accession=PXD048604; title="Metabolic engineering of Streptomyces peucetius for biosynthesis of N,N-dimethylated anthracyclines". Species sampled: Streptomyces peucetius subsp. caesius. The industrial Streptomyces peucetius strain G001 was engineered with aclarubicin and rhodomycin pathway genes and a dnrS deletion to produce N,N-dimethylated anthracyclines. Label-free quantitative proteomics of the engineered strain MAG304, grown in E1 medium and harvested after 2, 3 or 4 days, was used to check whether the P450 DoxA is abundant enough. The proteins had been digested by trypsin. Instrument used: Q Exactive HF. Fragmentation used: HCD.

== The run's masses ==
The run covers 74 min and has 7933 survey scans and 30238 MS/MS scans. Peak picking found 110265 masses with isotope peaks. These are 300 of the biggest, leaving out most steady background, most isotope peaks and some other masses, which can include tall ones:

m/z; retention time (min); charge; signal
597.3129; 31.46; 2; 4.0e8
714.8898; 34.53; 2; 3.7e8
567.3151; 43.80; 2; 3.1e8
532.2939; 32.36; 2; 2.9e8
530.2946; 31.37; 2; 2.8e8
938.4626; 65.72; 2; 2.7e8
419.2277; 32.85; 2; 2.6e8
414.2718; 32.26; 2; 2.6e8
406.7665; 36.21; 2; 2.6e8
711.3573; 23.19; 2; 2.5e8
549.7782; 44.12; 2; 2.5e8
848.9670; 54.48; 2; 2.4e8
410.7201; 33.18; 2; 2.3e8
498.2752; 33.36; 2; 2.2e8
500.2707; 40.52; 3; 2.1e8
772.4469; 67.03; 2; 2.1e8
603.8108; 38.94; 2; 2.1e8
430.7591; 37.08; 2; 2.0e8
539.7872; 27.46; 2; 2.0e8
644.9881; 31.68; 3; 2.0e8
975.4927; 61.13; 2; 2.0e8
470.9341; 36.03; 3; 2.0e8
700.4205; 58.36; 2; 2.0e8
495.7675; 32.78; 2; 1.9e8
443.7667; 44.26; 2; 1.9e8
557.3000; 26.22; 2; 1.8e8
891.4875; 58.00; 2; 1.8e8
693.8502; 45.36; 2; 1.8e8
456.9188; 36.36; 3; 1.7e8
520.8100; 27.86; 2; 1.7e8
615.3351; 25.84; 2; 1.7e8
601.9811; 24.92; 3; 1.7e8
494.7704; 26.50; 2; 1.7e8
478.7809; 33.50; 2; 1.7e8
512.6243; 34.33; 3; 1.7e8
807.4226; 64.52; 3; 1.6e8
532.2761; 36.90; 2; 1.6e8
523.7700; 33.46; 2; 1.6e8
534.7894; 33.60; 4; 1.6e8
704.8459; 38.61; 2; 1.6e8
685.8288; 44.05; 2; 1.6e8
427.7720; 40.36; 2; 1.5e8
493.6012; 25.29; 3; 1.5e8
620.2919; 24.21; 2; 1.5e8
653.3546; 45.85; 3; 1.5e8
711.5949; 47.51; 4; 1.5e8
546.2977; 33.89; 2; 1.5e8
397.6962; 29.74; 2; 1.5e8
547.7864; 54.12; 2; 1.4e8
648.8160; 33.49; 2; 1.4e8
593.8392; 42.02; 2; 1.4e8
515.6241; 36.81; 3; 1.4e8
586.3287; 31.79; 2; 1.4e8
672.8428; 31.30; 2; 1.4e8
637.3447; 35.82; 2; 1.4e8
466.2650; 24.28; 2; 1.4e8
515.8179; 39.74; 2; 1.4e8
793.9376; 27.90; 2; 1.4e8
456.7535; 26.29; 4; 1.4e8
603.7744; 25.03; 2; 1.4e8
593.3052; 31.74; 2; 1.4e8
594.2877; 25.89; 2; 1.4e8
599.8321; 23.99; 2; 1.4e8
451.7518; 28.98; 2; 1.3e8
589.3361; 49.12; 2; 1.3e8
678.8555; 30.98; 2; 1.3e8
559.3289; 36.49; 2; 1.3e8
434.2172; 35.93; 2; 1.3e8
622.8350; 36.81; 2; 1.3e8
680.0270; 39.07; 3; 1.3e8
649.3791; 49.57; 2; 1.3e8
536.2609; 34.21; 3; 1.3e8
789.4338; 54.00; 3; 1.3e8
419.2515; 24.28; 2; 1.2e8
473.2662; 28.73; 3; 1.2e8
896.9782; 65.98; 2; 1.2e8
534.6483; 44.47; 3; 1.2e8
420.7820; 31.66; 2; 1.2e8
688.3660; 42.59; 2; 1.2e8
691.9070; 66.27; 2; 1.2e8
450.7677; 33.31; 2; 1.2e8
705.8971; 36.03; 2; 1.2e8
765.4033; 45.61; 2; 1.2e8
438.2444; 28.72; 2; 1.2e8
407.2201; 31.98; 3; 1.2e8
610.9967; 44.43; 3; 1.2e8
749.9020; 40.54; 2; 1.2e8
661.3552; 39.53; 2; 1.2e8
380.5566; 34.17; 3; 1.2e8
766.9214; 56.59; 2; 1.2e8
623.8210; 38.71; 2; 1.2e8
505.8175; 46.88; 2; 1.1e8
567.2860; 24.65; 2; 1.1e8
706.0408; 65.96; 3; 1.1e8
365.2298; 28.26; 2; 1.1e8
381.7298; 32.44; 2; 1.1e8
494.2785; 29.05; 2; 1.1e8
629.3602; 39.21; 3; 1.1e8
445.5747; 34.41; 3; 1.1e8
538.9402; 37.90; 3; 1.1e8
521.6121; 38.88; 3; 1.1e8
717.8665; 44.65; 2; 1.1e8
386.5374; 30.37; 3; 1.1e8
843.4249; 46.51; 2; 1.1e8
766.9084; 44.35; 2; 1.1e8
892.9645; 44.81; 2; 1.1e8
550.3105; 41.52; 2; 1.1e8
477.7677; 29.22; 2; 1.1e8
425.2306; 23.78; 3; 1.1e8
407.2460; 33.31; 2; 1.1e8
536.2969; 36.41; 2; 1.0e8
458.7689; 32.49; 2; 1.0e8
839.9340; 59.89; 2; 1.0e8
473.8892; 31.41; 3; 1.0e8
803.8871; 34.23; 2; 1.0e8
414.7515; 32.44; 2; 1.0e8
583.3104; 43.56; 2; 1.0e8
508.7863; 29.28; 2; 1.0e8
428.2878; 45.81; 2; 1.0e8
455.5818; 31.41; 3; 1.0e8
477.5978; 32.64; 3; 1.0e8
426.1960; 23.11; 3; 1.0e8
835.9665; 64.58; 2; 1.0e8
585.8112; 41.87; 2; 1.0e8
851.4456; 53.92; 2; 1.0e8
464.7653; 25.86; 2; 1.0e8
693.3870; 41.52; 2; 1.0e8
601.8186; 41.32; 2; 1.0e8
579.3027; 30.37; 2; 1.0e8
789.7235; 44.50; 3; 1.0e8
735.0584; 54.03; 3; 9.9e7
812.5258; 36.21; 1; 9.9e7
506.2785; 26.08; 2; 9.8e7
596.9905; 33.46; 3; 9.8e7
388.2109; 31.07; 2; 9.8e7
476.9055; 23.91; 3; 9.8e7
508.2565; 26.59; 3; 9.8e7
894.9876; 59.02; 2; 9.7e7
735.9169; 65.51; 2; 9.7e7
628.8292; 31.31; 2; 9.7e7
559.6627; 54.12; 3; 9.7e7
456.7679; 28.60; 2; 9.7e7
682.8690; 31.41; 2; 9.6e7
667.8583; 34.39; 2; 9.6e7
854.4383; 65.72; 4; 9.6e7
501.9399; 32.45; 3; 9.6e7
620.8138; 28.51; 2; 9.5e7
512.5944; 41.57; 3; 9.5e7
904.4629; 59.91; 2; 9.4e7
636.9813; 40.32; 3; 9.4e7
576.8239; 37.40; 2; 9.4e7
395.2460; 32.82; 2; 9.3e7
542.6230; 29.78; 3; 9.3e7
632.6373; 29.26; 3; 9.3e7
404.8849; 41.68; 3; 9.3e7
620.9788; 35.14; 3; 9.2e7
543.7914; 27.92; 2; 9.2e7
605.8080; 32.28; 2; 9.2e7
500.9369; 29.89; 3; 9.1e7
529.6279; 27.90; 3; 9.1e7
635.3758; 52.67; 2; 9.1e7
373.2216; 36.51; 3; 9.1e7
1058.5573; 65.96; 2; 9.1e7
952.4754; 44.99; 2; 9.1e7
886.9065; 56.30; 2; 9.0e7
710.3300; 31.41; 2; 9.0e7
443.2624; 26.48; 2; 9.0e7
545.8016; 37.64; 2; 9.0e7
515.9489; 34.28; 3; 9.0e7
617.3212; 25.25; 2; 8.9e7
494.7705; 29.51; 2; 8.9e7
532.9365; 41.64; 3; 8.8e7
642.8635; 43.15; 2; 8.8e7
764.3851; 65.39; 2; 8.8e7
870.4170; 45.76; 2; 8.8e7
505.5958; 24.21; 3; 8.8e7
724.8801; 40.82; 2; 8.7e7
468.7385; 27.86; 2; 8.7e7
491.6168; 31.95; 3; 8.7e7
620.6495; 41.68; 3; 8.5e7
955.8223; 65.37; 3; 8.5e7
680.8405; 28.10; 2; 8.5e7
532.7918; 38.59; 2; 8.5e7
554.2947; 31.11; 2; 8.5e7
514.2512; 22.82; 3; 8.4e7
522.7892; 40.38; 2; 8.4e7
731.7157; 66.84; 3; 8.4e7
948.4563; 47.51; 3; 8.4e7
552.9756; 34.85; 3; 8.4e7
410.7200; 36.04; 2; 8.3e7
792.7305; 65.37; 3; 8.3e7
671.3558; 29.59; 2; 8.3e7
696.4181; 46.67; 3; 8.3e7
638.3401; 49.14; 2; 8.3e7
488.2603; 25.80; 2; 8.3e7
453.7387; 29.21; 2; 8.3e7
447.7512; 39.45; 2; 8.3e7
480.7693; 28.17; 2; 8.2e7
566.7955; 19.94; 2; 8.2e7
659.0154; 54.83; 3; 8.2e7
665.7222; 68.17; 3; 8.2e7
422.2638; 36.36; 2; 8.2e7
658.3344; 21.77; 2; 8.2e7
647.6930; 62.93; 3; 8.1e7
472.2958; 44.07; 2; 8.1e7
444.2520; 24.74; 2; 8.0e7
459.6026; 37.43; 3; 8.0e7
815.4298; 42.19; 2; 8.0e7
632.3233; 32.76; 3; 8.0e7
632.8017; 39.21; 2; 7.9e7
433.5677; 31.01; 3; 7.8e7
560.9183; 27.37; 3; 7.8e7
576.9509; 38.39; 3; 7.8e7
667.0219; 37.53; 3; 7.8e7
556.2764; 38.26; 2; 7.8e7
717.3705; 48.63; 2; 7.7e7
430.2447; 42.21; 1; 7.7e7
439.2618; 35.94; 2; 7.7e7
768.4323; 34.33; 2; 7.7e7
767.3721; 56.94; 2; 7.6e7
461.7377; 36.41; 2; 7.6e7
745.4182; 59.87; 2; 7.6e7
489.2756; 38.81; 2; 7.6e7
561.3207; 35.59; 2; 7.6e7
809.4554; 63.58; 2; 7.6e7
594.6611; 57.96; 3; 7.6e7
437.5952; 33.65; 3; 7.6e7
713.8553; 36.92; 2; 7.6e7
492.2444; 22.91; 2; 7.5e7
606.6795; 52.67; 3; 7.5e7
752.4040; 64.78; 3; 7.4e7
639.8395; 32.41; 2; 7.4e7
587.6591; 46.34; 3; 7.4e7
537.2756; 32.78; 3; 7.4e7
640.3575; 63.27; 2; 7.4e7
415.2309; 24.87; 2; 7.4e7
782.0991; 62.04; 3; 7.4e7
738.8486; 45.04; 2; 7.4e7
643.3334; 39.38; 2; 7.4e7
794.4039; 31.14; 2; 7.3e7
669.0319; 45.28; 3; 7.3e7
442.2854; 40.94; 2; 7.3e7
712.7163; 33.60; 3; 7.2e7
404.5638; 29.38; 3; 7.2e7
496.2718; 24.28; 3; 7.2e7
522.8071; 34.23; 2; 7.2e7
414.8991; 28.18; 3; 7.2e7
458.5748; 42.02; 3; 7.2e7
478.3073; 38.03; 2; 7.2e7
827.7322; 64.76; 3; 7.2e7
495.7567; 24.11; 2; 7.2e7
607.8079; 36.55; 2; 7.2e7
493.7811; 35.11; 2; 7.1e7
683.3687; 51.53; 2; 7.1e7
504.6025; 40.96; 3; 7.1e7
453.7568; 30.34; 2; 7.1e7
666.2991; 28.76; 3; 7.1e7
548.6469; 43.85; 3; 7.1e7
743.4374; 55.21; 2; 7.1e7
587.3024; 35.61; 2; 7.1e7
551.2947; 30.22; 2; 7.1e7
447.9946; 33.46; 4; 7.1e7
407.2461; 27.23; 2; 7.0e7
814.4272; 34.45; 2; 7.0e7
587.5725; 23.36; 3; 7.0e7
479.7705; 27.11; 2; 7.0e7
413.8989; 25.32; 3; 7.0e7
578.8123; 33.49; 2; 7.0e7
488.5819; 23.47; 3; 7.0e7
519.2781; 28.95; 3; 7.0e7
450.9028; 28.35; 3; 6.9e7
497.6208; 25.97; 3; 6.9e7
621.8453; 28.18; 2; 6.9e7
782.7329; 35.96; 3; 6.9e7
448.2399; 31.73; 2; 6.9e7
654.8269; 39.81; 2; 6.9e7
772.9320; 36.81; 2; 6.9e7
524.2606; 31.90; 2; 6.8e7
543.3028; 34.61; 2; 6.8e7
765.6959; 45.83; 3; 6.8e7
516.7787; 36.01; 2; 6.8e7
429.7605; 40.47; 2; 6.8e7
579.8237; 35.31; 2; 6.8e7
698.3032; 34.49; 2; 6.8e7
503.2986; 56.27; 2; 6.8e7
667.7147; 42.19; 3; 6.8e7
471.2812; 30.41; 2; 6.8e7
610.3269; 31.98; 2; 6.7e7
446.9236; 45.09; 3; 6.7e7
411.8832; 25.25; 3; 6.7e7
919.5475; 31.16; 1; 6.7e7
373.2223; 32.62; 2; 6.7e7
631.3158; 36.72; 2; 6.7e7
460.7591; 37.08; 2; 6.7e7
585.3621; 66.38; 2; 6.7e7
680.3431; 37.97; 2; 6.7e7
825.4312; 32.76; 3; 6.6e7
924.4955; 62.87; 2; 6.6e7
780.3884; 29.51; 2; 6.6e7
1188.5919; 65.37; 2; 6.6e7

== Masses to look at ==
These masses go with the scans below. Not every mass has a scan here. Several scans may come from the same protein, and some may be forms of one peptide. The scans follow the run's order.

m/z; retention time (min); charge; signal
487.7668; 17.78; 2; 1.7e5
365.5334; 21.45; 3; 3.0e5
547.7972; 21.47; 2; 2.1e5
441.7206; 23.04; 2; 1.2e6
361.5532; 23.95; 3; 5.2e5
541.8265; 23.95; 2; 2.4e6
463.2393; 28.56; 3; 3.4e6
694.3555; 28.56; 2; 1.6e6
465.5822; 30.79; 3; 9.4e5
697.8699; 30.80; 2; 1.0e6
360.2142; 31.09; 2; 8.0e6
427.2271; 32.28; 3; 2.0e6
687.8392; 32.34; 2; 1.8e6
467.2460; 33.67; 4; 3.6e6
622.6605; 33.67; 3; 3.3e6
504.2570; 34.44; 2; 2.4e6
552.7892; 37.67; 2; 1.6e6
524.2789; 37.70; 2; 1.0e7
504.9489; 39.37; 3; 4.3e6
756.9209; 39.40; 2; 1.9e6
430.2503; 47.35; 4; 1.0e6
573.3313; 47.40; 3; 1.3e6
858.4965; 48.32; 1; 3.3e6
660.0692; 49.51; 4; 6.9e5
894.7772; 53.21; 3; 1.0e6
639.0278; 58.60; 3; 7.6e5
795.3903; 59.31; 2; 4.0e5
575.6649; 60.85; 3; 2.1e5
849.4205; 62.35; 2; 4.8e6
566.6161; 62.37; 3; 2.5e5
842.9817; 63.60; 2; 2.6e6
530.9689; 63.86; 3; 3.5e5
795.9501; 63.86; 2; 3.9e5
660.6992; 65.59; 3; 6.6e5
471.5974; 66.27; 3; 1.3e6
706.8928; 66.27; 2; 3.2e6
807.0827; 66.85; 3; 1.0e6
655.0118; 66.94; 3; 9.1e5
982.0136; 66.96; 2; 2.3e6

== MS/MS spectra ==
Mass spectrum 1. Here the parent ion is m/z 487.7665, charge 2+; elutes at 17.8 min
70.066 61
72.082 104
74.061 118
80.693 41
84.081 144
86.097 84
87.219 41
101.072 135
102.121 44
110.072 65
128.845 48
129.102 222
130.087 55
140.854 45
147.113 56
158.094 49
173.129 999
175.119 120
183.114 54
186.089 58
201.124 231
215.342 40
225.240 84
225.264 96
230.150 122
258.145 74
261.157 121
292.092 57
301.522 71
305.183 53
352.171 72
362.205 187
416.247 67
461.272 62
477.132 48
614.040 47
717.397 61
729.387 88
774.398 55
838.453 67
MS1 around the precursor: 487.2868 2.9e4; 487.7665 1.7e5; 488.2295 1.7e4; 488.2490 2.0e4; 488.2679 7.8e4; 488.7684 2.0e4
Peak labels: none made
Potential peptides: unknown

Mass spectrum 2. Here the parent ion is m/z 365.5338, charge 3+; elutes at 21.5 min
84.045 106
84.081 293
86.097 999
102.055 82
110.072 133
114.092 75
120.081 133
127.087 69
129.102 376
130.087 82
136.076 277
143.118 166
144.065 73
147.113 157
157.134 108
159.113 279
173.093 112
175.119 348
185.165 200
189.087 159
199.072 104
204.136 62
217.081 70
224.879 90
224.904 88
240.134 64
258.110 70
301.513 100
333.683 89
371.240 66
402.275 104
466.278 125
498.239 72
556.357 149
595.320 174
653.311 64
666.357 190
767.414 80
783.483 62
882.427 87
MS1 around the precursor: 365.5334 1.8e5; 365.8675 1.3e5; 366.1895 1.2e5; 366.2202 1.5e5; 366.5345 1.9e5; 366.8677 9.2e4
Peak labels: 84.045 is imm(E-H2O) | 84.081 is imm(K-NH3) | 86.097 is imm(L/I) | 102.055 is imm(E) | 136.076 is imm(Y) | 173.093 is int(TA) | 175.119 is y1+ | 185.165 is a2+ | 189.087 is int(DT-CO) | 199.072 is int(DT-H2O) | 217.081 is int(DT) | 333.683 is y5++ | 466.278 is y3+ | 595.320 is y4+ | 666.357 is y5+ | 882.427 is y7+
Potential peptides:
1. LVDTAEYKR	very high, 99%
From: Glutamine-dependent NAD(+) synthetase (nadE, A0ABY6I461)

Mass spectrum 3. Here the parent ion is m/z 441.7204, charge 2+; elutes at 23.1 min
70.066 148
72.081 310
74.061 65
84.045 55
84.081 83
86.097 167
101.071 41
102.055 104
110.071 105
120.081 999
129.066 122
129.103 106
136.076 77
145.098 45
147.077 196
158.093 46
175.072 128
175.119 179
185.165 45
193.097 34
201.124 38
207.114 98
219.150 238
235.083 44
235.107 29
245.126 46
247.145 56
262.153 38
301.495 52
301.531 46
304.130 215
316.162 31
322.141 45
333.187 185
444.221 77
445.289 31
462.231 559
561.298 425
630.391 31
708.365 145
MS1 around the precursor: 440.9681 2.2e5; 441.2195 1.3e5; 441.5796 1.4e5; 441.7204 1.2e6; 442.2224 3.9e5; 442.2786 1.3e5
Peak labels: 72.081 is imm(V) | 84.045 is imm(E-H2O) | 102.055 is imm(E) | 120.081 is imm(F) | 147.077 is a2+ | 158.093 is y1-NH3+ | 175.072 is b2+ | 175.119 is y1+ | 207.114 is int(SF-CO) | 219.150 is int(FV-CO) | 235.107 is int(SF) | 245.126 is y2-NH3+ | 247.145 is int(FV) | 262.153 is y2+ | 304.130 is b3-H2O+ | 316.162 is y3-NH3+ | 322.141 is b3+ | 333.187 is y3+ | 444.221 is y4-H2O+ | 462.231 is y4+ | 561.298 is y5+ | 708.365 is y6+
Potential peptides:
1. SSFVEASR	very high, 99%
From: Glutamine-dependent NAD(+) synthetase (nadE, A0ABY6I461)

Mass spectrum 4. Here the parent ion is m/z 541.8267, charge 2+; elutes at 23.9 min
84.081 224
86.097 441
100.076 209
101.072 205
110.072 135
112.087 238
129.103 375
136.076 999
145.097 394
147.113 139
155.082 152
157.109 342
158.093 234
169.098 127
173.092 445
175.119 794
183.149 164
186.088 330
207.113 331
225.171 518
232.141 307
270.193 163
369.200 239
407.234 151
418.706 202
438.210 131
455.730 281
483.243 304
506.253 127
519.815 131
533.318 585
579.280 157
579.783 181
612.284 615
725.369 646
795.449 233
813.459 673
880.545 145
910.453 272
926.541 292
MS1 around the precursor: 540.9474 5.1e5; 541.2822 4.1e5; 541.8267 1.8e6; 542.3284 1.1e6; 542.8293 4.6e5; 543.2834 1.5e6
Peak labels: 86.097 is imm(L/I) | 101.072 is imm(Q) | 112.087 is imm(R-NH3) | 157.109 is y1-H2O+ | 158.093 is y1-NH3+ | 175.119 is y1+ | 270.193 is b2+ | 407.234 is y8++ | 533.318 is precursor-NH3++ | 795.449 is b8+ | 813.459 is y8+ | 926.541 is y9+
Potential peptides:
1. RLPATAQGIR	high, 90%
From: GTP cyclohydrolase 1 type 2 homolog (OGH68_10125, A0ABY6I497)

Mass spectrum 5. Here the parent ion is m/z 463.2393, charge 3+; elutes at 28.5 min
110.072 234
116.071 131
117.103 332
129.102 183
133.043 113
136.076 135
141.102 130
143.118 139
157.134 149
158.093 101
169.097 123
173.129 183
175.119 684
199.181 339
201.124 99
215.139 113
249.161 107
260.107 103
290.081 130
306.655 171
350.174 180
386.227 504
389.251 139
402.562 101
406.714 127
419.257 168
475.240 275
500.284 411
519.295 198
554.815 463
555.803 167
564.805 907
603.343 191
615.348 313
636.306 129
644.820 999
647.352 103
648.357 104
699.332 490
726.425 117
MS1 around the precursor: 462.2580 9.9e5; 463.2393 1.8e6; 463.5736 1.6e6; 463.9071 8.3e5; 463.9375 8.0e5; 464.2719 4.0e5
Peak labels: 133.043 is imm(C(cam)) | 158.093 is y1-NH3+ | 175.119 is y1+ | 215.139 is int(TL) | 260.107 is b2+ | 290.081 is int(C(+57.02)E) | 386.227 is y6++ | 389.251 is y3+ | 500.284 is y8++ | 555.803 is y9-H2O++ | 564.805 is y9++ | 615.348 is y5+ | 636.306 is y10-NH3++ | 644.820 is y10++
Potential peptides:
1. VC(+57.02)ELDRPETLR	very high, 99%
From: GTP cyclohydrolase 1 type 2 homolog (OGH68_10125, A0ABY6I497)

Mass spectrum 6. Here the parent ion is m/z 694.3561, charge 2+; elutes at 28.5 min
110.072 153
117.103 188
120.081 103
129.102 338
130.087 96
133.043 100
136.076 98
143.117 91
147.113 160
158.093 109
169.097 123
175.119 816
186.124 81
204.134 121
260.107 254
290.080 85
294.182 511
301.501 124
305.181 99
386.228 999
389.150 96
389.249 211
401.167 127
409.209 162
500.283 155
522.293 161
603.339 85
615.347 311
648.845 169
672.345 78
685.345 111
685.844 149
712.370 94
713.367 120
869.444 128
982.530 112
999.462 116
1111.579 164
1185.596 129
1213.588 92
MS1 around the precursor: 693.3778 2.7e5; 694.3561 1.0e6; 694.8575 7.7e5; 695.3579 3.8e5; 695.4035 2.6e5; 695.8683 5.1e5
Same neutral mass as scan 5, at another charge and at about the same time. The peaks in common include scan 5's b2+, y1+, y3+, y5+, y6++ and y8++.
Peak labels: 133.043 is imm(C(cam)) | 158.093 is y1-NH3+ | 175.119 is y1+ | 260.107 is b2+ | 290.080 is int(C(+57.02)E) | 386.228 is y6++ | 389.150 is b3+ | 389.249 is y3+ | 500.283 is y8++ | 615.347 is y5+ | 685.345 is precursor-H2O++ | 685.844 is precursor-NH3++ | 869.444 is y7-NH3+ | 982.530 is y8-NH3+ | 999.462 is b8+ | 1111.579 is y9-NH3+ | 1185.596 is a10+ | 1213.588 is b10+
Potential peptides:
1. VC(+57.02)ELDRPETLR	very high, 99%
From: GTP cyclohydrolase 1 type 2 homolog (OGH68_10125, A0ABY6I497)

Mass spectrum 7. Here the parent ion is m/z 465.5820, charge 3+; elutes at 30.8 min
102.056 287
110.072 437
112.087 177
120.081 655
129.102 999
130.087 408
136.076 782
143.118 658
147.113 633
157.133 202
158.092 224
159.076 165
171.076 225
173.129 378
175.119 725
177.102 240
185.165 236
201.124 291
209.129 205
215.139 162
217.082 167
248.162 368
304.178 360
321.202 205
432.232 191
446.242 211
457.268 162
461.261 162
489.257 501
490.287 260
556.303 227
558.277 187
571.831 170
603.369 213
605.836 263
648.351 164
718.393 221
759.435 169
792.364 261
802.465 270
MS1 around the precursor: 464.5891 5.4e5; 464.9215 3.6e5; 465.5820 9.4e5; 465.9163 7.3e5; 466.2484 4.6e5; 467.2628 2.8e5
Peak labels: 102.056 is imm(E) | 112.087 is imm(R-NH3) | 120.081 is imm(F) | 129.102 is y1-H2O+ | 130.087 is y1-NH3+ | 147.113 is y1+ | 248.162 is y2+ | 304.178 is b2+ | 432.232 is b3+ | 457.268 is int(IELT) | 461.261 is a4+ | 489.257 is b4+ | 490.287 is y4+ | 558.277 is b5-H2O+ | 603.369 is y5+ | 718.393 is y6+ | 792.364 is b7+
Potential peptides:
1. RFQGSTDIELTK	very high, 99%

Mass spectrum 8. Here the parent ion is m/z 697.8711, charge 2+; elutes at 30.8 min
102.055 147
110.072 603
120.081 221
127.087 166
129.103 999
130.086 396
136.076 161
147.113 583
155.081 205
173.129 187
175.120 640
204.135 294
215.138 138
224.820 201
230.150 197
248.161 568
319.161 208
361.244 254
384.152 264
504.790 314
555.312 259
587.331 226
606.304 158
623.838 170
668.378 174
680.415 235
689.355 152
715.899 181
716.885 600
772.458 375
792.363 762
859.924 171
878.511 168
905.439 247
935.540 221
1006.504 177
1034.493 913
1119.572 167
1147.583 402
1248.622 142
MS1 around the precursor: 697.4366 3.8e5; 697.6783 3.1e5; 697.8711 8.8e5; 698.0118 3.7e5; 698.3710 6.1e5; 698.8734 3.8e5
The same neutral mass as scan 7, in a different charge state and at about the same time. Recurring here: scan 7's b7+, y1+ and y2+.
Peak labels: 102.055 is imm(E) | 120.081 is imm(F) | 129.103 is y1-H2O+ | 130.086 is y1-NH3+ | 147.113 is y1+ | 230.150 is y2-H2O+ | 248.161 is y2+ | 361.244 is y3+ | 689.355 is precursor-NH3++ | 792.363 is b7+ | 905.439 is b8+ | 1034.493 is b9+ | 1147.583 is b10+ | 1248.622 is b11+
Potential peptides:
1. RFQGSTDIELTK	high, 90%

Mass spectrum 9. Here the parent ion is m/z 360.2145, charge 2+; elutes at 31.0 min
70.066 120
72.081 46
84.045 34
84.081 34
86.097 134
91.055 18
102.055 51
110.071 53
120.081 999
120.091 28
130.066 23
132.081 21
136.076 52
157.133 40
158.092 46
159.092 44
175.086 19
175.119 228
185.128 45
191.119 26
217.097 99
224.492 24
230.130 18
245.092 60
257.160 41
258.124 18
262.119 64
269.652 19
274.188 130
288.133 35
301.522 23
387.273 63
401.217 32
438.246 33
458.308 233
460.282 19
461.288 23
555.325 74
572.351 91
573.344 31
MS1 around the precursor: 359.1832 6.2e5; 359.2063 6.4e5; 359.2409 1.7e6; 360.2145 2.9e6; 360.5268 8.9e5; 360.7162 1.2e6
Peak labels: 72.081 is imm(V) | 86.097 is imm(L/I) | 120.081 is imm(F) | 157.133 is int(AL-CO) | 158.092 is y1-NH3+ | 175.119 is y1+ | 185.128 is int(AL) | 257.160 is y2-NH3+ | 262.119 is b3+ | 274.188 is y2+ | 387.273 is y3+ | 458.308 is y4+
Potential peptides:
1. GGFALVR	low, 50%
From: S8 family serine peptidase (OGH68_29740, A0ABY6IE03), if the peptide is right

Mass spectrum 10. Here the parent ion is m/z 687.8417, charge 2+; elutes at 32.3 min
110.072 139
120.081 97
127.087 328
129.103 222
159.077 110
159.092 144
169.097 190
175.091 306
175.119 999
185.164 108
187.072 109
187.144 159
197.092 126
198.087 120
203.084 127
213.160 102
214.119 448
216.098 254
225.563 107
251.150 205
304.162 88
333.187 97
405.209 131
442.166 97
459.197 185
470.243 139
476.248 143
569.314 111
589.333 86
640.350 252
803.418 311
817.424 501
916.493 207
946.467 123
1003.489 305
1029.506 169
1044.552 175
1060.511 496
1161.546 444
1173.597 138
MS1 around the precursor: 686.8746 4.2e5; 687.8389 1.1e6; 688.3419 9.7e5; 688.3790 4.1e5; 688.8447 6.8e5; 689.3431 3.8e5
Peak labels: 159.077 is int(TG) | 175.119 is y1+ | 187.072 is int(GE) | 197.092 is b2-NH3+ | 198.087 is int(NT-H2O) | 214.119 is b2+ | 216.098 is int(NT) | 304.162 is y2+ | 405.209 is y3+ | 476.248 is y4+ | 589.333 is y5+ | 817.424 is y7+ | 946.467 is y8+ | 1003.489 is y9+ | 1060.511 is y10+
Potential peptides:
1. VNTGGEMPLATER	very high, 99%
From: Putative cytochrome P450 (cyp0908, Q70AR6)

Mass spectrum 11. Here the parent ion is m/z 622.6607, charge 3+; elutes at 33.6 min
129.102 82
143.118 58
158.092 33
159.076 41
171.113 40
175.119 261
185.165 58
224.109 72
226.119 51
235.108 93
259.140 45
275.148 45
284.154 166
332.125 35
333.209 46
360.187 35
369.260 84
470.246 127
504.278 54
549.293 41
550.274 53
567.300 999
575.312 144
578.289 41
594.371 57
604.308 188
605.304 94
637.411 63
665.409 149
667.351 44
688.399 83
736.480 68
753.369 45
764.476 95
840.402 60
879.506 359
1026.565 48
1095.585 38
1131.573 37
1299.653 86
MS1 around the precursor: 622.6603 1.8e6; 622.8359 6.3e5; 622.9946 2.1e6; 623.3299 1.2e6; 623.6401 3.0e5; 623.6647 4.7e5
Peak labels: 143.118 is int(AV-CO) | 158.092 is y1-NH3+ | 159.076 is int(SA) | 171.113 is int(AV) | 175.119 is y1+ | 185.165 is a2+ | 226.119 is int(PQ) | 235.108 is int(FS) | 275.148 is y5-H2O++ | 284.154 is y5++ | 333.209 is b6++ | 369.260 is b3+ | 470.246 is y4+ | 549.293 is y5-H2O+ | 550.274 is y5-NH3+ | 567.300 is y5+ | 594.371 is b5+ | 637.411 is a6+ | 665.409 is b6+ | 736.480 is a7+ | 753.369 is y7+ | 764.476 is b7+ | 840.402 is y8+ | 879.506 is b8+ | 1026.565 is b9+ | 1095.585 is b10-H2O+ | 1299.653 is b12+
Potential peptides:
1. VLRPQAVDFSADPGTHR	very high, 99%

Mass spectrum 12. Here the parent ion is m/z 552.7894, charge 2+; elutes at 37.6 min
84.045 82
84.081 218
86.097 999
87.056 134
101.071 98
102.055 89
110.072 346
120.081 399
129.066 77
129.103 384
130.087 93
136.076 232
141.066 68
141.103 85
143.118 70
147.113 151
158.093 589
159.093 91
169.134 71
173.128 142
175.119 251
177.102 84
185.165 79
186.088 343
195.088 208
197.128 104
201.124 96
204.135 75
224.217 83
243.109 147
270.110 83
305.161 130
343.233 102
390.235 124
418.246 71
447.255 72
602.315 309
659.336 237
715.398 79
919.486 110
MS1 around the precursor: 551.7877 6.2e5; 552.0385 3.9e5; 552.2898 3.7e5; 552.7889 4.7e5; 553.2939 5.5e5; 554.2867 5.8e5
Peak labels: 84.081 is imm(K-NH3) | 86.097 is imm(L/I) | 87.056 is a1+ | 101.071 is int(AG-CO) | 120.081 is imm(F) | 129.066 is int(AG) | 129.103 is y1-H2O+ | 130.087 is y1-NH3+ | 147.113 is y1+ | 158.093 is a2+ | 186.088 is b2+ | 243.109 is b3+ | 270.110 is int(PDG) | 390.235 is y4+ | 602.315 is y6+ | 715.398 is y7+ | 919.486 is y9+
Potential peptides:
1. (+57.02)-GAGFLPDGSVK	moderate, 70%

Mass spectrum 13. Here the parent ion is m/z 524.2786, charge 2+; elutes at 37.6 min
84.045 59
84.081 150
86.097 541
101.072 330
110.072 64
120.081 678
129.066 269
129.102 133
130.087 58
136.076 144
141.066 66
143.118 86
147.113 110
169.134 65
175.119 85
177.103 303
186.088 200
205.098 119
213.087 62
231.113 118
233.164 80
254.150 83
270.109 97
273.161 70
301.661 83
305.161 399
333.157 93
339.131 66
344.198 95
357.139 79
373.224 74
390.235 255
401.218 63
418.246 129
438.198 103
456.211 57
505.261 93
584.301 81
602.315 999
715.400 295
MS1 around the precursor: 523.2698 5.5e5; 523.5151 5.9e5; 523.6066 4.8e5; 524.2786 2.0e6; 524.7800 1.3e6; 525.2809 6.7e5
Peak labels: 84.081 is imm(K-NH3) | 86.097 is imm(L/I) | 101.072 is a2+ | 120.081 is imm(F) | 129.066 is b2+ | 129.102 is y1-H2O+ | 130.087 is y1-NH3+ | 147.113 is y1+ | 177.103 is int(GF-CO) | 186.088 is b3+ | 205.098 is int(GF) | 213.087 is int(PD) | 270.109 is int(PDG) | 301.661 is y6++ | 305.161 is a4+ | 333.157 is b4+ | 357.139 is int(PDGS) | 390.235 is y4+ | 456.211 is int(PDGSV) | 505.261 is y5+ | 584.301 is y6-H2O+ | 602.315 is y6+ | 715.400 is y7+
Potential peptides:
1. GAGFLPDGSVK	very high, 99%

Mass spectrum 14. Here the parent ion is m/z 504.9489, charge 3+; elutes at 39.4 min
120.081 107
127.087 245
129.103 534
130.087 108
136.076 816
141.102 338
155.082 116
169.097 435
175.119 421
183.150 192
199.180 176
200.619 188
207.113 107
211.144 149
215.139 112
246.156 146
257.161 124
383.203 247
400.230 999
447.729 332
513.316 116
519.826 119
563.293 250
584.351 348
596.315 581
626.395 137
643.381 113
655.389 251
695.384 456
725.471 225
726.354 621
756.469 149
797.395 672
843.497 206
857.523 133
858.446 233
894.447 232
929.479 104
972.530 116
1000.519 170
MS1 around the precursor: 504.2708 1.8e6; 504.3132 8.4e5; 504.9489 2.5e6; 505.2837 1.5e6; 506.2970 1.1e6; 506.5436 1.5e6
Peak labels: 127.087 is int(PG-CO) | 136.076 is imm(Y) | 155.082 is int(PG) | 175.119 is y1+ | 183.150 is int(LP-CO) | 200.619 is y4++ | 211.144 is int(LP) | 246.156 is y2+ | 257.161 is y5++ | 383.203 is y4-NH3+ | 400.230 is y4+ | 513.316 is y5+ | 584.351 is y6+ | 596.315 is b6+ | 655.389 is y7+ | 695.384 is b7+ | 858.446 is b8+ | 929.479 is b9+ | 972.530 is a10+ | 1000.519 is b10+
Potential peptides:
1. AVRPGDVYAALPGAR	very high, 99%

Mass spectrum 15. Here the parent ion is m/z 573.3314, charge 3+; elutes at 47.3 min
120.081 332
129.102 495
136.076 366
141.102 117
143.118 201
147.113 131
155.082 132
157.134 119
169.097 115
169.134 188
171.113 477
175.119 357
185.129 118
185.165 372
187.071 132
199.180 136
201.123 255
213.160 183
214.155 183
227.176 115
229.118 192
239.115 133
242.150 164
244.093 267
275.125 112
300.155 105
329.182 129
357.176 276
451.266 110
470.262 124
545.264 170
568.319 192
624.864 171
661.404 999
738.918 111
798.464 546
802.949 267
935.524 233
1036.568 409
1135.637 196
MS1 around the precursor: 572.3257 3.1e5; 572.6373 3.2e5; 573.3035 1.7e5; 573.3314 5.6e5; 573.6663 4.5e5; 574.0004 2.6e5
Peak labels: 136.076 is imm(Y) | 143.118 is a2+ | 171.113 is b2+ | 175.119 is y1+ | 185.165 is int(LV-CO) | 187.071 is int(AD) | 199.180 is int(LL-CO) | 201.123 is int(VT) | 213.160 is int(LV) | 214.155 is a3+ | 227.176 is int(LL) | 229.118 is int(DL) | 239.115 is int(TH) | 242.150 is b3+ | 244.093 is int(GAD) | 275.125 is int(HH) | 300.155 is int(ADL) | 329.182 is a4+ | 357.176 is b4+ | 451.266 is y3+ | 470.262 is b5+ | 568.319 is y9++ | 624.864 is y10++ | 661.404 is y5+ | 738.918 is y12++ | 798.464 is y6+ | 802.949 is y14++ | 935.524 is y7+ | 1036.568 is y8+ | 1135.637 is y9+
Potential peptides:
1. LGADLLVTHHPLYLR	very high, 99%
From: GTP cyclohydrolase 1 type 2 homolog (OGH68_10125, A0ABY6I497)

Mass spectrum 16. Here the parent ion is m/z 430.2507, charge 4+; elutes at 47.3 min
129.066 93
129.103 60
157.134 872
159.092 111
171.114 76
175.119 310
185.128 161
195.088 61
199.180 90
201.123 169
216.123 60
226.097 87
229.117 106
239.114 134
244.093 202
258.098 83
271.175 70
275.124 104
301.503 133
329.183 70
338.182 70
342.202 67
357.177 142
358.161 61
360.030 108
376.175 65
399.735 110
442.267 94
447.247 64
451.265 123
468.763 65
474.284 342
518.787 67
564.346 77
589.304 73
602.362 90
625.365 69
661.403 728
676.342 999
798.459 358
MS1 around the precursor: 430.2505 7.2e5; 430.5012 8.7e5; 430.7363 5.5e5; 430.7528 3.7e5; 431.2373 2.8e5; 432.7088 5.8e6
Same neutral mass as scan 15, at another charge and at about the same time. The peaks in common include scan 15's b2+, b4+, y1+, y3+, y5+ and y6+.
Peak labels: 171.114 is b2+ | 175.119 is y1+ | 244.093 is int(GAD) | 271.175 is y2-NH3+ | 329.183 is a4+ | 338.182 is int(VTH) | 342.202 is int(DLL) | 357.177 is b4+ | 358.161 is int(THH-H2O) | 376.175 is int(THH) | 399.735 is y6++ | 451.265 is y3+ | 518.787 is y8++ | 564.346 is y4+ | 661.403 is y5+ | 798.459 is y6+
Potential peptides:
1. LGADLLVTHHPLYLR	very high, 99%
From: GTP cyclohydrolase 1 type 2 homolog (OGH68_10125, A0ABY6I497)

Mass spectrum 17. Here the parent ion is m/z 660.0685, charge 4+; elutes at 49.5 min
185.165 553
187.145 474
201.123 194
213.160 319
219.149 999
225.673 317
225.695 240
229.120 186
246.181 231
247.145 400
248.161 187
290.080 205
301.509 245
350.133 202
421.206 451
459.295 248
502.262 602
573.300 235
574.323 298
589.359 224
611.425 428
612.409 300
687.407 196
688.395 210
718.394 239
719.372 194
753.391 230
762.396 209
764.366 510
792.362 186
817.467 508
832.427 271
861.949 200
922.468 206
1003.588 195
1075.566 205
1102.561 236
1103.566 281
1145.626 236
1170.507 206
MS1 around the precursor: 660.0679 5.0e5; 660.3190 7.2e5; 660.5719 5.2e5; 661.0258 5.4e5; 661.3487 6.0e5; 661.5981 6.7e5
Peak labels: 219.149 is a2+ | 246.181 is y2+ | 247.145 is b2+ | 459.295 is y5+ | 574.323 is y6+ | 687.407 is y7+ | 719.372 is y14++ | 861.949 is y17++
Potential peptides:
1. VFEC(+57.02)ELHDGLSFTN(+0.98)GDKLDAAAVK	moderate, 70%

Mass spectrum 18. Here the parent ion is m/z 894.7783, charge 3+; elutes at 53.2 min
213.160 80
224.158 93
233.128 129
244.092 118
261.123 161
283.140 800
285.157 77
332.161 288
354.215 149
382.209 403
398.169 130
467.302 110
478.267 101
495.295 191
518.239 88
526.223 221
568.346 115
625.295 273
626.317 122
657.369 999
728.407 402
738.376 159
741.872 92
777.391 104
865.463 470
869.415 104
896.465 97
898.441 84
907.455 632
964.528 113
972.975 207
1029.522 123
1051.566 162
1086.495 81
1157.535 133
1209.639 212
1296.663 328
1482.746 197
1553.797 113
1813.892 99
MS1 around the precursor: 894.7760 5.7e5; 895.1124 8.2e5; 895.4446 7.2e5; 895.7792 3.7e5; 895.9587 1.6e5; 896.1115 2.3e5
Peak labels: 213.160 is int(VL) | 233.128 is int(PY-CO) | 244.092 is b3+ | 261.123 is int(PY) | 283.140 is int(PGQ) | 285.157 is int(GQV) | 332.161 is int(PYA) | 382.209 is int(PGQV) | 398.169 is b5+ | 495.295 is int(PGQVL) | 518.239 is int(PYAW) | 526.223 is b6+ | 625.295 is b7+ | 657.369 is y7+ | 728.407 is y8+ | 738.376 is b8+ | 741.872 is y15++ | 777.391 is y16++ | 865.463 is y9+ | 869.415 is b9+ | 898.441 is y18-H2O++ | 907.455 is y18++ | 964.528 is y10+ | 972.975 is y19++ | 1029.522 is y20++ | 1051.566 is y11+ | 1209.639 is y13+ | 1296.663 is y14+ | 1482.746 is y15+ | 1553.797 is y16+ | 1813.892 is y18+
Potential peptides:
1. AGDPGQVLMPYAWSGTSVHAPGAGTVR	very high, 99%

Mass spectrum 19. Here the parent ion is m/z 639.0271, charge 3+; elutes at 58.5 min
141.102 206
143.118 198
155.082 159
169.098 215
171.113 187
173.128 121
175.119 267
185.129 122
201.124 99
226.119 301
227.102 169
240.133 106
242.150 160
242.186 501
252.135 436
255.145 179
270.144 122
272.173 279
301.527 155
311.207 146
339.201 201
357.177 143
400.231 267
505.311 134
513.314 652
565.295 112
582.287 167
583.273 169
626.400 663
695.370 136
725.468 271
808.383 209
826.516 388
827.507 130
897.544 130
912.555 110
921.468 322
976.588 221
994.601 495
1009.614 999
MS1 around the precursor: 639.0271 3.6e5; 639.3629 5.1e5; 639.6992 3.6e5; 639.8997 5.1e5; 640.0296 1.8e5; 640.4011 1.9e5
Peak labels: none made
Potential peptides: none found

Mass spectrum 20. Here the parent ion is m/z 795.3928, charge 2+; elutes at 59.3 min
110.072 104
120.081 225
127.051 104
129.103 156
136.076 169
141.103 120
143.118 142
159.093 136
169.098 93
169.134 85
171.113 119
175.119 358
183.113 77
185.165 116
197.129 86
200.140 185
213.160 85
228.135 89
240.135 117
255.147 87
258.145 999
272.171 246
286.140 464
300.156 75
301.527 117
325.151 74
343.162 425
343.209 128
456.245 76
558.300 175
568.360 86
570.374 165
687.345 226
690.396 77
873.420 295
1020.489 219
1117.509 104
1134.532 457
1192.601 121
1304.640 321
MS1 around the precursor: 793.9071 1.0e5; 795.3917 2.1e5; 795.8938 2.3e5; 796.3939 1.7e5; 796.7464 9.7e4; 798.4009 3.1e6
Peak labels: 120.081 is imm(F) | 141.103 is int(AP-CO) | 143.118 is int(LG-CO) | 159.093 is imm(W) | 169.098 is int(AP) | 171.113 is int(LG) | 175.119 is y1+ | 200.140 is int(IN-CO) | 228.135 is int(IN) | 255.147 is y2-NH3+ | 258.145 is a2+ | 272.171 is y2+ | 286.140 is b2+ | 325.151 is b3-H2O+ | 343.162 is b3+ | 343.209 is y3+ | 456.245 is b4+ | 558.300 is y5+ | 687.345 is y6+ | 873.420 is y7+ | 1020.489 is y8+ | 1117.509 is y9-NH3+ | 1134.532 is y9+ | 1304.640 is y11+
Potential peptides:
1. (+57.02)-DLGINFWESQAPR	low, 55%
2. D(+57.02)LGINFWESQAPR	very low, 15%
The site of the modification is ambiguous.

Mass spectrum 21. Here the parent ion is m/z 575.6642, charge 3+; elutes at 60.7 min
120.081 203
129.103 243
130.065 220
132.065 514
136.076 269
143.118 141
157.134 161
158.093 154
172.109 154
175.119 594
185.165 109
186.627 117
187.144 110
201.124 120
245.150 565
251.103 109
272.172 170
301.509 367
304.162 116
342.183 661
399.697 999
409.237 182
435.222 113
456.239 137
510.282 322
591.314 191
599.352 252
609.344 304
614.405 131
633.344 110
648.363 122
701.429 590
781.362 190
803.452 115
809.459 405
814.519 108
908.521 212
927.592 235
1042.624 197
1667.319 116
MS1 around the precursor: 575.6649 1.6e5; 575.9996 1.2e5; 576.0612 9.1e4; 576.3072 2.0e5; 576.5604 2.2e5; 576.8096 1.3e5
Peak labels: 158.093 is y1-NH3+ | 175.119 is y1+ | 201.124 is int(LS) | 342.183 is b6++ | 399.697 is b7++ | 456.239 is b8++ | 614.405 is y6+ | 648.363 is b12++ | 701.429 is y7+ | 781.362 is b7-NH3+ | 814.519 is y8+ | 927.592 is y9+ | 1042.624 is y10+
Potential peptides:
1. RRSPADDLLSALIAAR	high, 90%
From: Putative cytochrome P450 (cyp0908, Q70AR6)

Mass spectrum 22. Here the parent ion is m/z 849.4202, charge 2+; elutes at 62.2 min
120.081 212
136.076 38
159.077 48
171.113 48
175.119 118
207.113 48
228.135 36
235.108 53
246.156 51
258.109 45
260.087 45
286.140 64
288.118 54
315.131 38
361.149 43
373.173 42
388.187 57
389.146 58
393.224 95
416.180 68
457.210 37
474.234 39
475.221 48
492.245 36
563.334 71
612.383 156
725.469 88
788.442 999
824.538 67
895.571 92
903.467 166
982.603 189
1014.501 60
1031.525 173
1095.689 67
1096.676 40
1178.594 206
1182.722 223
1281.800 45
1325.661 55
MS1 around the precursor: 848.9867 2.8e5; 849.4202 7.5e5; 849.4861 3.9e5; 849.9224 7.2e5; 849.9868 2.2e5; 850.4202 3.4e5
Peak labels: 120.081 is imm(F) | 171.113 is b2+ | 175.119 is y1+ | 207.113 is int(SF-CO) | 235.108 is int(SF) | 246.156 is y2+ | 260.087 is int(GDS) | 286.140 is b3+ | 373.173 is b4+ | 393.224 is y3+ | 563.334 is y5+ | 788.442 is y7+ | 903.467 is y8+ | 1014.501 is y9-NH3+ | 1031.525 is y9+ | 1178.594 is y10+ | 1325.661 is y11+
Potential peptides:
1. LGDSFFQDPQGLFAR	very high, 99%
From: Putative cytochrome P450 (cyp0908, Q70AR6)

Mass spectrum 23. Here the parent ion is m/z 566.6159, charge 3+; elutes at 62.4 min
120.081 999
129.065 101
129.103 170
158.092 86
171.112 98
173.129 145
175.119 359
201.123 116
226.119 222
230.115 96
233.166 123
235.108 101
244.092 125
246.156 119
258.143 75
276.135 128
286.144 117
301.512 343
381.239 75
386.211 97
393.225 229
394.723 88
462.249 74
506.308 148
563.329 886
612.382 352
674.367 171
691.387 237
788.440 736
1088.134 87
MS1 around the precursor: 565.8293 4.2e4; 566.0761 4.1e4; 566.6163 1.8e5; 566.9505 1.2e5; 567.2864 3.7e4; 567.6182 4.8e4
Same neutral mass as scan 22, at another charge and at about the same time. Recurring here: that scan's b2+, b3+, y1+, y2+, y3+, y5+ and y7+.
Peak labels: 120.081 is imm(F) | 158.092 is y1-NH3+ | 171.112 is b2+ | 175.119 is y1+ | 226.119 is int(PQ) | 235.108 is int(SF) | 244.092 is int(QD) | 246.156 is y2+ | 258.143 is a3+ | 276.135 is int(FQ) | 286.144 is b3+ | 386.211 is y7-NH3++ | 393.225 is y3+ | 394.723 is y7++ | 506.308 is y4+ | 563.329 is y5+ | 674.367 is y6-NH3+ | 691.387 is y6+ | 788.440 is y7+
Potential peptides:
1. LGDSFFQDPQGLFAR	very high, 99%
From: Putative cytochrome P450 (cyp0908, Q70AR6)

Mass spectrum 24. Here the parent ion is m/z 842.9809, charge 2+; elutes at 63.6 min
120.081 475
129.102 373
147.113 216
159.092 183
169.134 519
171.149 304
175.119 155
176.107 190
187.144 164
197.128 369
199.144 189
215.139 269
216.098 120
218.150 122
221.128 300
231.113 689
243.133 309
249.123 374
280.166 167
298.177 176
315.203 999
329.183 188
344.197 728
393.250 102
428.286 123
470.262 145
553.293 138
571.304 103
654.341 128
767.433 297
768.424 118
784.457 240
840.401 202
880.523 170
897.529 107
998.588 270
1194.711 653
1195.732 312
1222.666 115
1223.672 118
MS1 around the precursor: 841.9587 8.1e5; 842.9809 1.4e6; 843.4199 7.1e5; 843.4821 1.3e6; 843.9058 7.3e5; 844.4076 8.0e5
Peak labels: 120.081 is imm(F) | 129.102 is y1-H2O+ | 147.113 is y1+ | 169.134 is int(PV-CO) | 187.144 is int(TL-CO) | 197.128 is int(PV) | 215.139 is int(TL) | 218.150 is y2+ | 221.128 is a2+ | 231.113 is b2-H2O+ | 243.133 is int(LE) | 249.123 is b2+ | 298.177 is y3-NH3+ | 315.203 is y3+ | 344.197 is b3-H2O+ | 428.286 is y4+ | 767.433 is y8-NH3+ | 784.457 is y8+ | 998.588 is y10+ | 1194.711 is y12+
Potential peptides:
1. FTLEPVTIGDAIIPAK	very high, 99%
From: Putative cytochrome P450 (cyp0908, Q70AR6)

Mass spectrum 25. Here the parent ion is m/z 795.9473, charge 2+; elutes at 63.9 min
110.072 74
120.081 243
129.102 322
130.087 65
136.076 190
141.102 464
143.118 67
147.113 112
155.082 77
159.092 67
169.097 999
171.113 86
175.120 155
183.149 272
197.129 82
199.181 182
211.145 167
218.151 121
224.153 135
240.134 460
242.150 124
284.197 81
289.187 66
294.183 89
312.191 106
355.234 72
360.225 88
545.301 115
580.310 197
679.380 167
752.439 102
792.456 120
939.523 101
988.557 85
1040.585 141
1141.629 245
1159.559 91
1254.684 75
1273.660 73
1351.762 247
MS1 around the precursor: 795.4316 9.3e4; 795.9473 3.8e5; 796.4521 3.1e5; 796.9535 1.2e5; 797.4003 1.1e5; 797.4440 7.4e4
Peak labels: 120.081 is imm(F) | 129.102 is y1-H2O+ | 130.087 is y1-NH3+ | 136.076 is imm(Y) | 141.102 is a2+ | 147.113 is y1+ | 169.097 is b2+ | 183.149 is int(PL-CO) | 211.145 is int(PL) | 218.151 is y2+ | 240.134 is b3+ | 289.187 is y3+ | 294.183 is int(PLT-H2O) | 312.191 is int(PLT) | 360.225 is y4+ | 580.310 is y6+ | 679.380 is y7+ | 792.456 is y8+ | 939.523 is y9+ | 1040.585 is y10+ | 1141.629 is y11+ | 1351.762 is y13+
Potential peptides:
1. PAAPLTTFLVGYAAAK	very high, 99%

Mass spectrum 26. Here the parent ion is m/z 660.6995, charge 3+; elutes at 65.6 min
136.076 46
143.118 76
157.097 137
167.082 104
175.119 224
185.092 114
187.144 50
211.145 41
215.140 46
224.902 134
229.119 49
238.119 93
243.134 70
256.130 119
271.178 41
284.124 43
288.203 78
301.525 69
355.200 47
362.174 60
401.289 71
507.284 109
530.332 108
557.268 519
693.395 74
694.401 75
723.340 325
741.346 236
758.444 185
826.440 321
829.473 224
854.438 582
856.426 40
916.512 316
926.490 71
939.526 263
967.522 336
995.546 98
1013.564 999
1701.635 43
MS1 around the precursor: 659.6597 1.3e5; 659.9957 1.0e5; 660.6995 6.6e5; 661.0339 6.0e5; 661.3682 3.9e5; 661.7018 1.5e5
Peak labels: 143.118 is a1+ | 157.097 is int(PS-CO) | 167.082 is int(PS-H2O) | 175.119 is y1+ | 185.092 is int(PS) | 211.145 is int(LP) | 215.140 is int(EL-CO) | 229.119 is int(VE) | 238.119 is int(PSA-H2O) | 243.134 is int(EL) | 256.130 is int(PSA) | 271.178 is y2-NH3+ | 288.203 is y2+ | 355.200 is int(PSAV) | 362.174 is b6-H2O++ | 401.289 is y3+ | 507.284 is y9++ | 530.332 is y4+ | 557.268 is b4+ | 723.340 is b6-H2O+ | 741.346 is b6+ | 758.444 is y6+ | 826.440 is a7+ | 829.473 is y7+ | 854.438 is b7+ | 916.512 is y8+ | 939.526 is a8+ | 967.522 is b8+ | 995.546 is y9-H2O+ | 1013.564 is y9+
Potential peptides:
1. (+57.02)-LRDDPSLLPSAVEELLR	moderate, 70%
From: Putative cytochrome P450 (cyp0908, Q70AR6), if the peptide is right

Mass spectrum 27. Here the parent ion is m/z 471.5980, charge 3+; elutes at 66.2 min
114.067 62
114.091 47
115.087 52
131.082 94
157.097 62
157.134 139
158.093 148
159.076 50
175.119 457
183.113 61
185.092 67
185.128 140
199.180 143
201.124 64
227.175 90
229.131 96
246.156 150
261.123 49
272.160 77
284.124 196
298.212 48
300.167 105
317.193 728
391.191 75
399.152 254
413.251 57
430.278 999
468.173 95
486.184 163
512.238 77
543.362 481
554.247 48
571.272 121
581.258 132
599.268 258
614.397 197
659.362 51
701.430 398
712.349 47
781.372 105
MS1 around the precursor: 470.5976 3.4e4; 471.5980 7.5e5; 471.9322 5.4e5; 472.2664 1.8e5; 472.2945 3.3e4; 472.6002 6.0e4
Relative to scan 21, the neutral mass is about 312.20 Da lighter. Shared peaks include scan 21's y1+, y6+ and y7+.
Peak labels: 131.082 is int(SA-CO) | 157.097 is a2+ | 157.134 is int(AL-CO) | 158.093 is y1-NH3+ | 159.076 is int(SA) | 175.119 is y1+ | 183.113 is int(LS-H2O) | 185.092 is b2+ | 185.128 is int(AL) | 199.180 is int(LL-CO) | 201.124 is int(LS) | 227.175 is int(LL) | 229.131 is y2-NH3+ | 246.156 is y2+ | 272.160 is int(LSA) | 284.124 is int(PAD) | 298.212 is int(ALI) | 300.167 is y3-NH3+ | 317.193 is y3+ | 399.152 is int(PADD) | 413.251 is y4-NH3+ | 430.278 is y4+ | 468.173 is b5-H2O+ | 486.184 is b5+ | 512.238 is int(PADDL) | 543.362 is y5+ | 571.272 is a6+ | 581.258 is b6-H2O+ | 599.268 is b6+ | 614.397 is y6+ | 701.430 is y7+ | 712.349 is b7+ | 781.372 is b8-H2O+
Potential peptides:
1. SPADDLLSALIAAR	very high, 99%
From: Putative cytochrome P450 (cyp0908, Q70AR6)

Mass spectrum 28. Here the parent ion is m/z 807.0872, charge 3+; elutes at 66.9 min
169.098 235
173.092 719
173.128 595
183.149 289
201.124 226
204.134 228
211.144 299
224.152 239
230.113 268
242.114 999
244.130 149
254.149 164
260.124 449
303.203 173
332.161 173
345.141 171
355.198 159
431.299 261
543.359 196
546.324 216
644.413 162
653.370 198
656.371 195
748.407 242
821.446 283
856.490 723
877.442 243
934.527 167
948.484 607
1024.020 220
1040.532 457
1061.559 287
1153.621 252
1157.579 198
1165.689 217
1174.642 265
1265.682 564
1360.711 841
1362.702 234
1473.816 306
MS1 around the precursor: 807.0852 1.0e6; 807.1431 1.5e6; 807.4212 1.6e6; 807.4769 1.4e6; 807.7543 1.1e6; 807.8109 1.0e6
Peak labels: 173.092 is b2+ | 173.128 is int(SI-CO) | 201.124 is int(SI) | 204.134 is y2+ | 230.113 is int(TQ) | 242.114 is b3-H2O+ | 244.130 is int(DK) | 260.124 is b3+ | 303.203 is y3+ | 345.141 is int(DTQ) | 355.198 is b4-H2O+ | 431.299 is y4+ | 546.324 is y5+ | 748.407 is y7+ | 877.442 is y8+ | 948.484 is y9+ | 1024.020 is y20++ | 1061.559 is y10+ | 1174.642 is y11+ | 1360.711 is y13+ | 1473.816 is y14+
Potential peptides:
1. TASISAADTQIGELIAEAMDKVGK	very high, 99%

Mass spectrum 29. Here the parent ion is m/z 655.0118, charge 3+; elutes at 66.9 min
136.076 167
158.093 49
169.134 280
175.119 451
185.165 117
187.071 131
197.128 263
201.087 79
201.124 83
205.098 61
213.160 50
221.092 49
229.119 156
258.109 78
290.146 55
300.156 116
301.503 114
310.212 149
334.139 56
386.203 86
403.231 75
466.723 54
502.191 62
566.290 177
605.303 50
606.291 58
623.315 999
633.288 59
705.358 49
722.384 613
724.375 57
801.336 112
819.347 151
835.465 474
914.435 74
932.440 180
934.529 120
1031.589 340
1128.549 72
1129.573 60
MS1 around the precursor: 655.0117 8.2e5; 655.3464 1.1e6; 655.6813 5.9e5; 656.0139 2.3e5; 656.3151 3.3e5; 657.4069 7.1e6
Peak labels: 136.076 is imm(Y) | 158.093 is y1-NH3+ | 169.134 is int(PV-CO) | 175.119 is y1+ | 185.165 is int(VI-CO) | 187.071 is int(DA) | 197.128 is int(PV) | 201.087 is int(AE) | 201.124 is a2+ | 205.098 is int(GF) | 213.160 is int(VI) | 221.092 is int(GY) | 229.119 is b2+ | 258.109 is int(AEG) | 290.146 is y2+ | 300.156 is b3+ | 310.212 is int(LPV) | 334.139 is int(EGF) | 386.203 is y3-NH3+ | 403.231 is y3+ | 566.290 is y4+ | 605.303 is y5-H2O+ | 606.291 is y5-NH3+ | 623.315 is y5+ | 633.288 is b6+ | 705.358 is y6-NH3+ | 722.384 is y6+ | 801.336 is b8-H2O+ | 819.347 is b8+ | 835.465 is y7+ | 932.440 is b9+ | 934.529 is y8+ | 1031.589 is y9+ | 1128.549 is b11+
Potential peptides:
1. LDAEGFGELPVIVGYLDR	very high, 99%
From: Glutamine-dependent NAD(+) synthetase (nadE, A0ABY6I461)

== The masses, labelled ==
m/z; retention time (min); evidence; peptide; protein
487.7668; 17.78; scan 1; unknown; -
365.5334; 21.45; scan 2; LVDTAEYKR; nadE
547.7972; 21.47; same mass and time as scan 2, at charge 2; LVDTAEYKR; nadE
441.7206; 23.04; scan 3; SSFVEASR; nadE
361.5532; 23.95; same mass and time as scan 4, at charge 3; RLPATAQGIR; GTP cyclohydrolase 1 type 2 homolog (A0ABY6I497)
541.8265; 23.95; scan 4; RLPATAQGIR; GTP cyclohydrolase 1 type 2 homolog (A0ABY6I497)
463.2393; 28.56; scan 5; VC(+57.02)ELDRPETLR; GTP cyclohydrolase 1 type 2 homolog (A0ABY6I497)
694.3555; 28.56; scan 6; VC(+57.02)ELDRPETLR; GTP cyclohydrolase 1 type 2 homolog (A0ABY6I497)
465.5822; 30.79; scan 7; RFQGSTDIELTK; -
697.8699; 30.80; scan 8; RFQGSTDIELTK; -
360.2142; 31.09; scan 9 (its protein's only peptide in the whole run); GGFALVR (uncertain); S8 family serine peptidase (A0ABY6IE03), if the peptide is right (rests on one peptide)
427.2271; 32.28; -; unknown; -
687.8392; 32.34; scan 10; VNTGGEMPLATER; Putative cytochrome P450 (Q70AR6)
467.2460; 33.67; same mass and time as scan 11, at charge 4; VLRPQAVDFSADPGTHR; -
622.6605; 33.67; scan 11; VLRPQAVDFSADPGTHR; -
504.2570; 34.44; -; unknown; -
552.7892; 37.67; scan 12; (+57.02)-GAGFLPDGSVK (uncertain); -
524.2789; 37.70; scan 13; GAGFLPDGSVK; -
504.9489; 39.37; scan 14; AVRPGDVYAALPGAR; -
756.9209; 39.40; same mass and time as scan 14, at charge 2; AVRPGDVYAALPGAR; -
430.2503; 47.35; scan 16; LGADLLVTHHPLYLR; GTP cyclohydrolase 1 type 2 homolog (A0ABY6I497)
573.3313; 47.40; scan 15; LGADLLVTHHPLYLR; GTP cyclohydrolase 1 type 2 homolog (A0ABY6I497)
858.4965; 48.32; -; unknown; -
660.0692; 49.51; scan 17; VFEC(+57.02)ELHDGLSFTN(+0.98)GDKLDAAAVK (uncertain); -
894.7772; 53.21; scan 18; AGDPGQVLMPYAWSGTSVHAPGAGTVR; -
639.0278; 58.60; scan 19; unknown; -
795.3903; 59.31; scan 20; (+57.02)-DLGINFWESQAPR (uncertain); -
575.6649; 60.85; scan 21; RRSPADDLLSALIAAR; Putative cytochrome P450 (Q70AR6)
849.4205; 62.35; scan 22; LGDSFFQDPQGLFAR; Putative cytochrome P450 (Q70AR6)
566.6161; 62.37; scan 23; LGDSFFQDPQGLFAR; Putative cytochrome P450 (Q70AR6)
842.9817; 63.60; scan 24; FTLEPVTIGDAIIPAK; Putative cytochrome P450 (Q70AR6)
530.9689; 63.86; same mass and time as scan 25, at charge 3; PAAPLTTFLVGYAAAK; -
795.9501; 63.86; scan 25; PAAPLTTFLVGYAAAK; -
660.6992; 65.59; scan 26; (+57.02)-LRDDPSLLPSAVEELLR (uncertain); Putative cytochrome P450 (Q70AR6), if the peptide is right
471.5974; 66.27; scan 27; SPADDLLSALIAAR; Putative cytochrome P450 (Q70AR6)
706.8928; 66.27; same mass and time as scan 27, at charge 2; SPADDLLSALIAAR; Putative cytochrome P450 (Q70AR6)
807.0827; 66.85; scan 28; TASISAADTQIGELIAEAMDKVGK; -
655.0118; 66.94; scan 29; LDAEGFGELPVIVGYLDR; nadE
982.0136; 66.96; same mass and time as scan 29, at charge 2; LDAEGFGELPVIVGYLDR; nadE

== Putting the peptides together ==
- Scans 2, 3 and 29: 3 peptides of Glutamine-dependent NAD(+) synthetase (nadE, A0ABY6I461). These scans cover residues 59-66, 76-93 and 546-554 of its 588 residues.
- Scans 4, 5, 6, 15 and 16: 3 peptides of GTP cyclohydrolase 1 type 2 homolog (OGH68_10125, A0ABY6I497). These scans cover residues 57-71, 142-152 and 161-170 of its 280 residues.
- Scans 10, 21, 22, 23, 24 and 27: 5 peptides of Putative cytochrome P450 (cyp0908, Q70AR6). These scans cover residues 2-29, 207-222 and 297-312 of its 441 residues. Scan 26 may belong here too.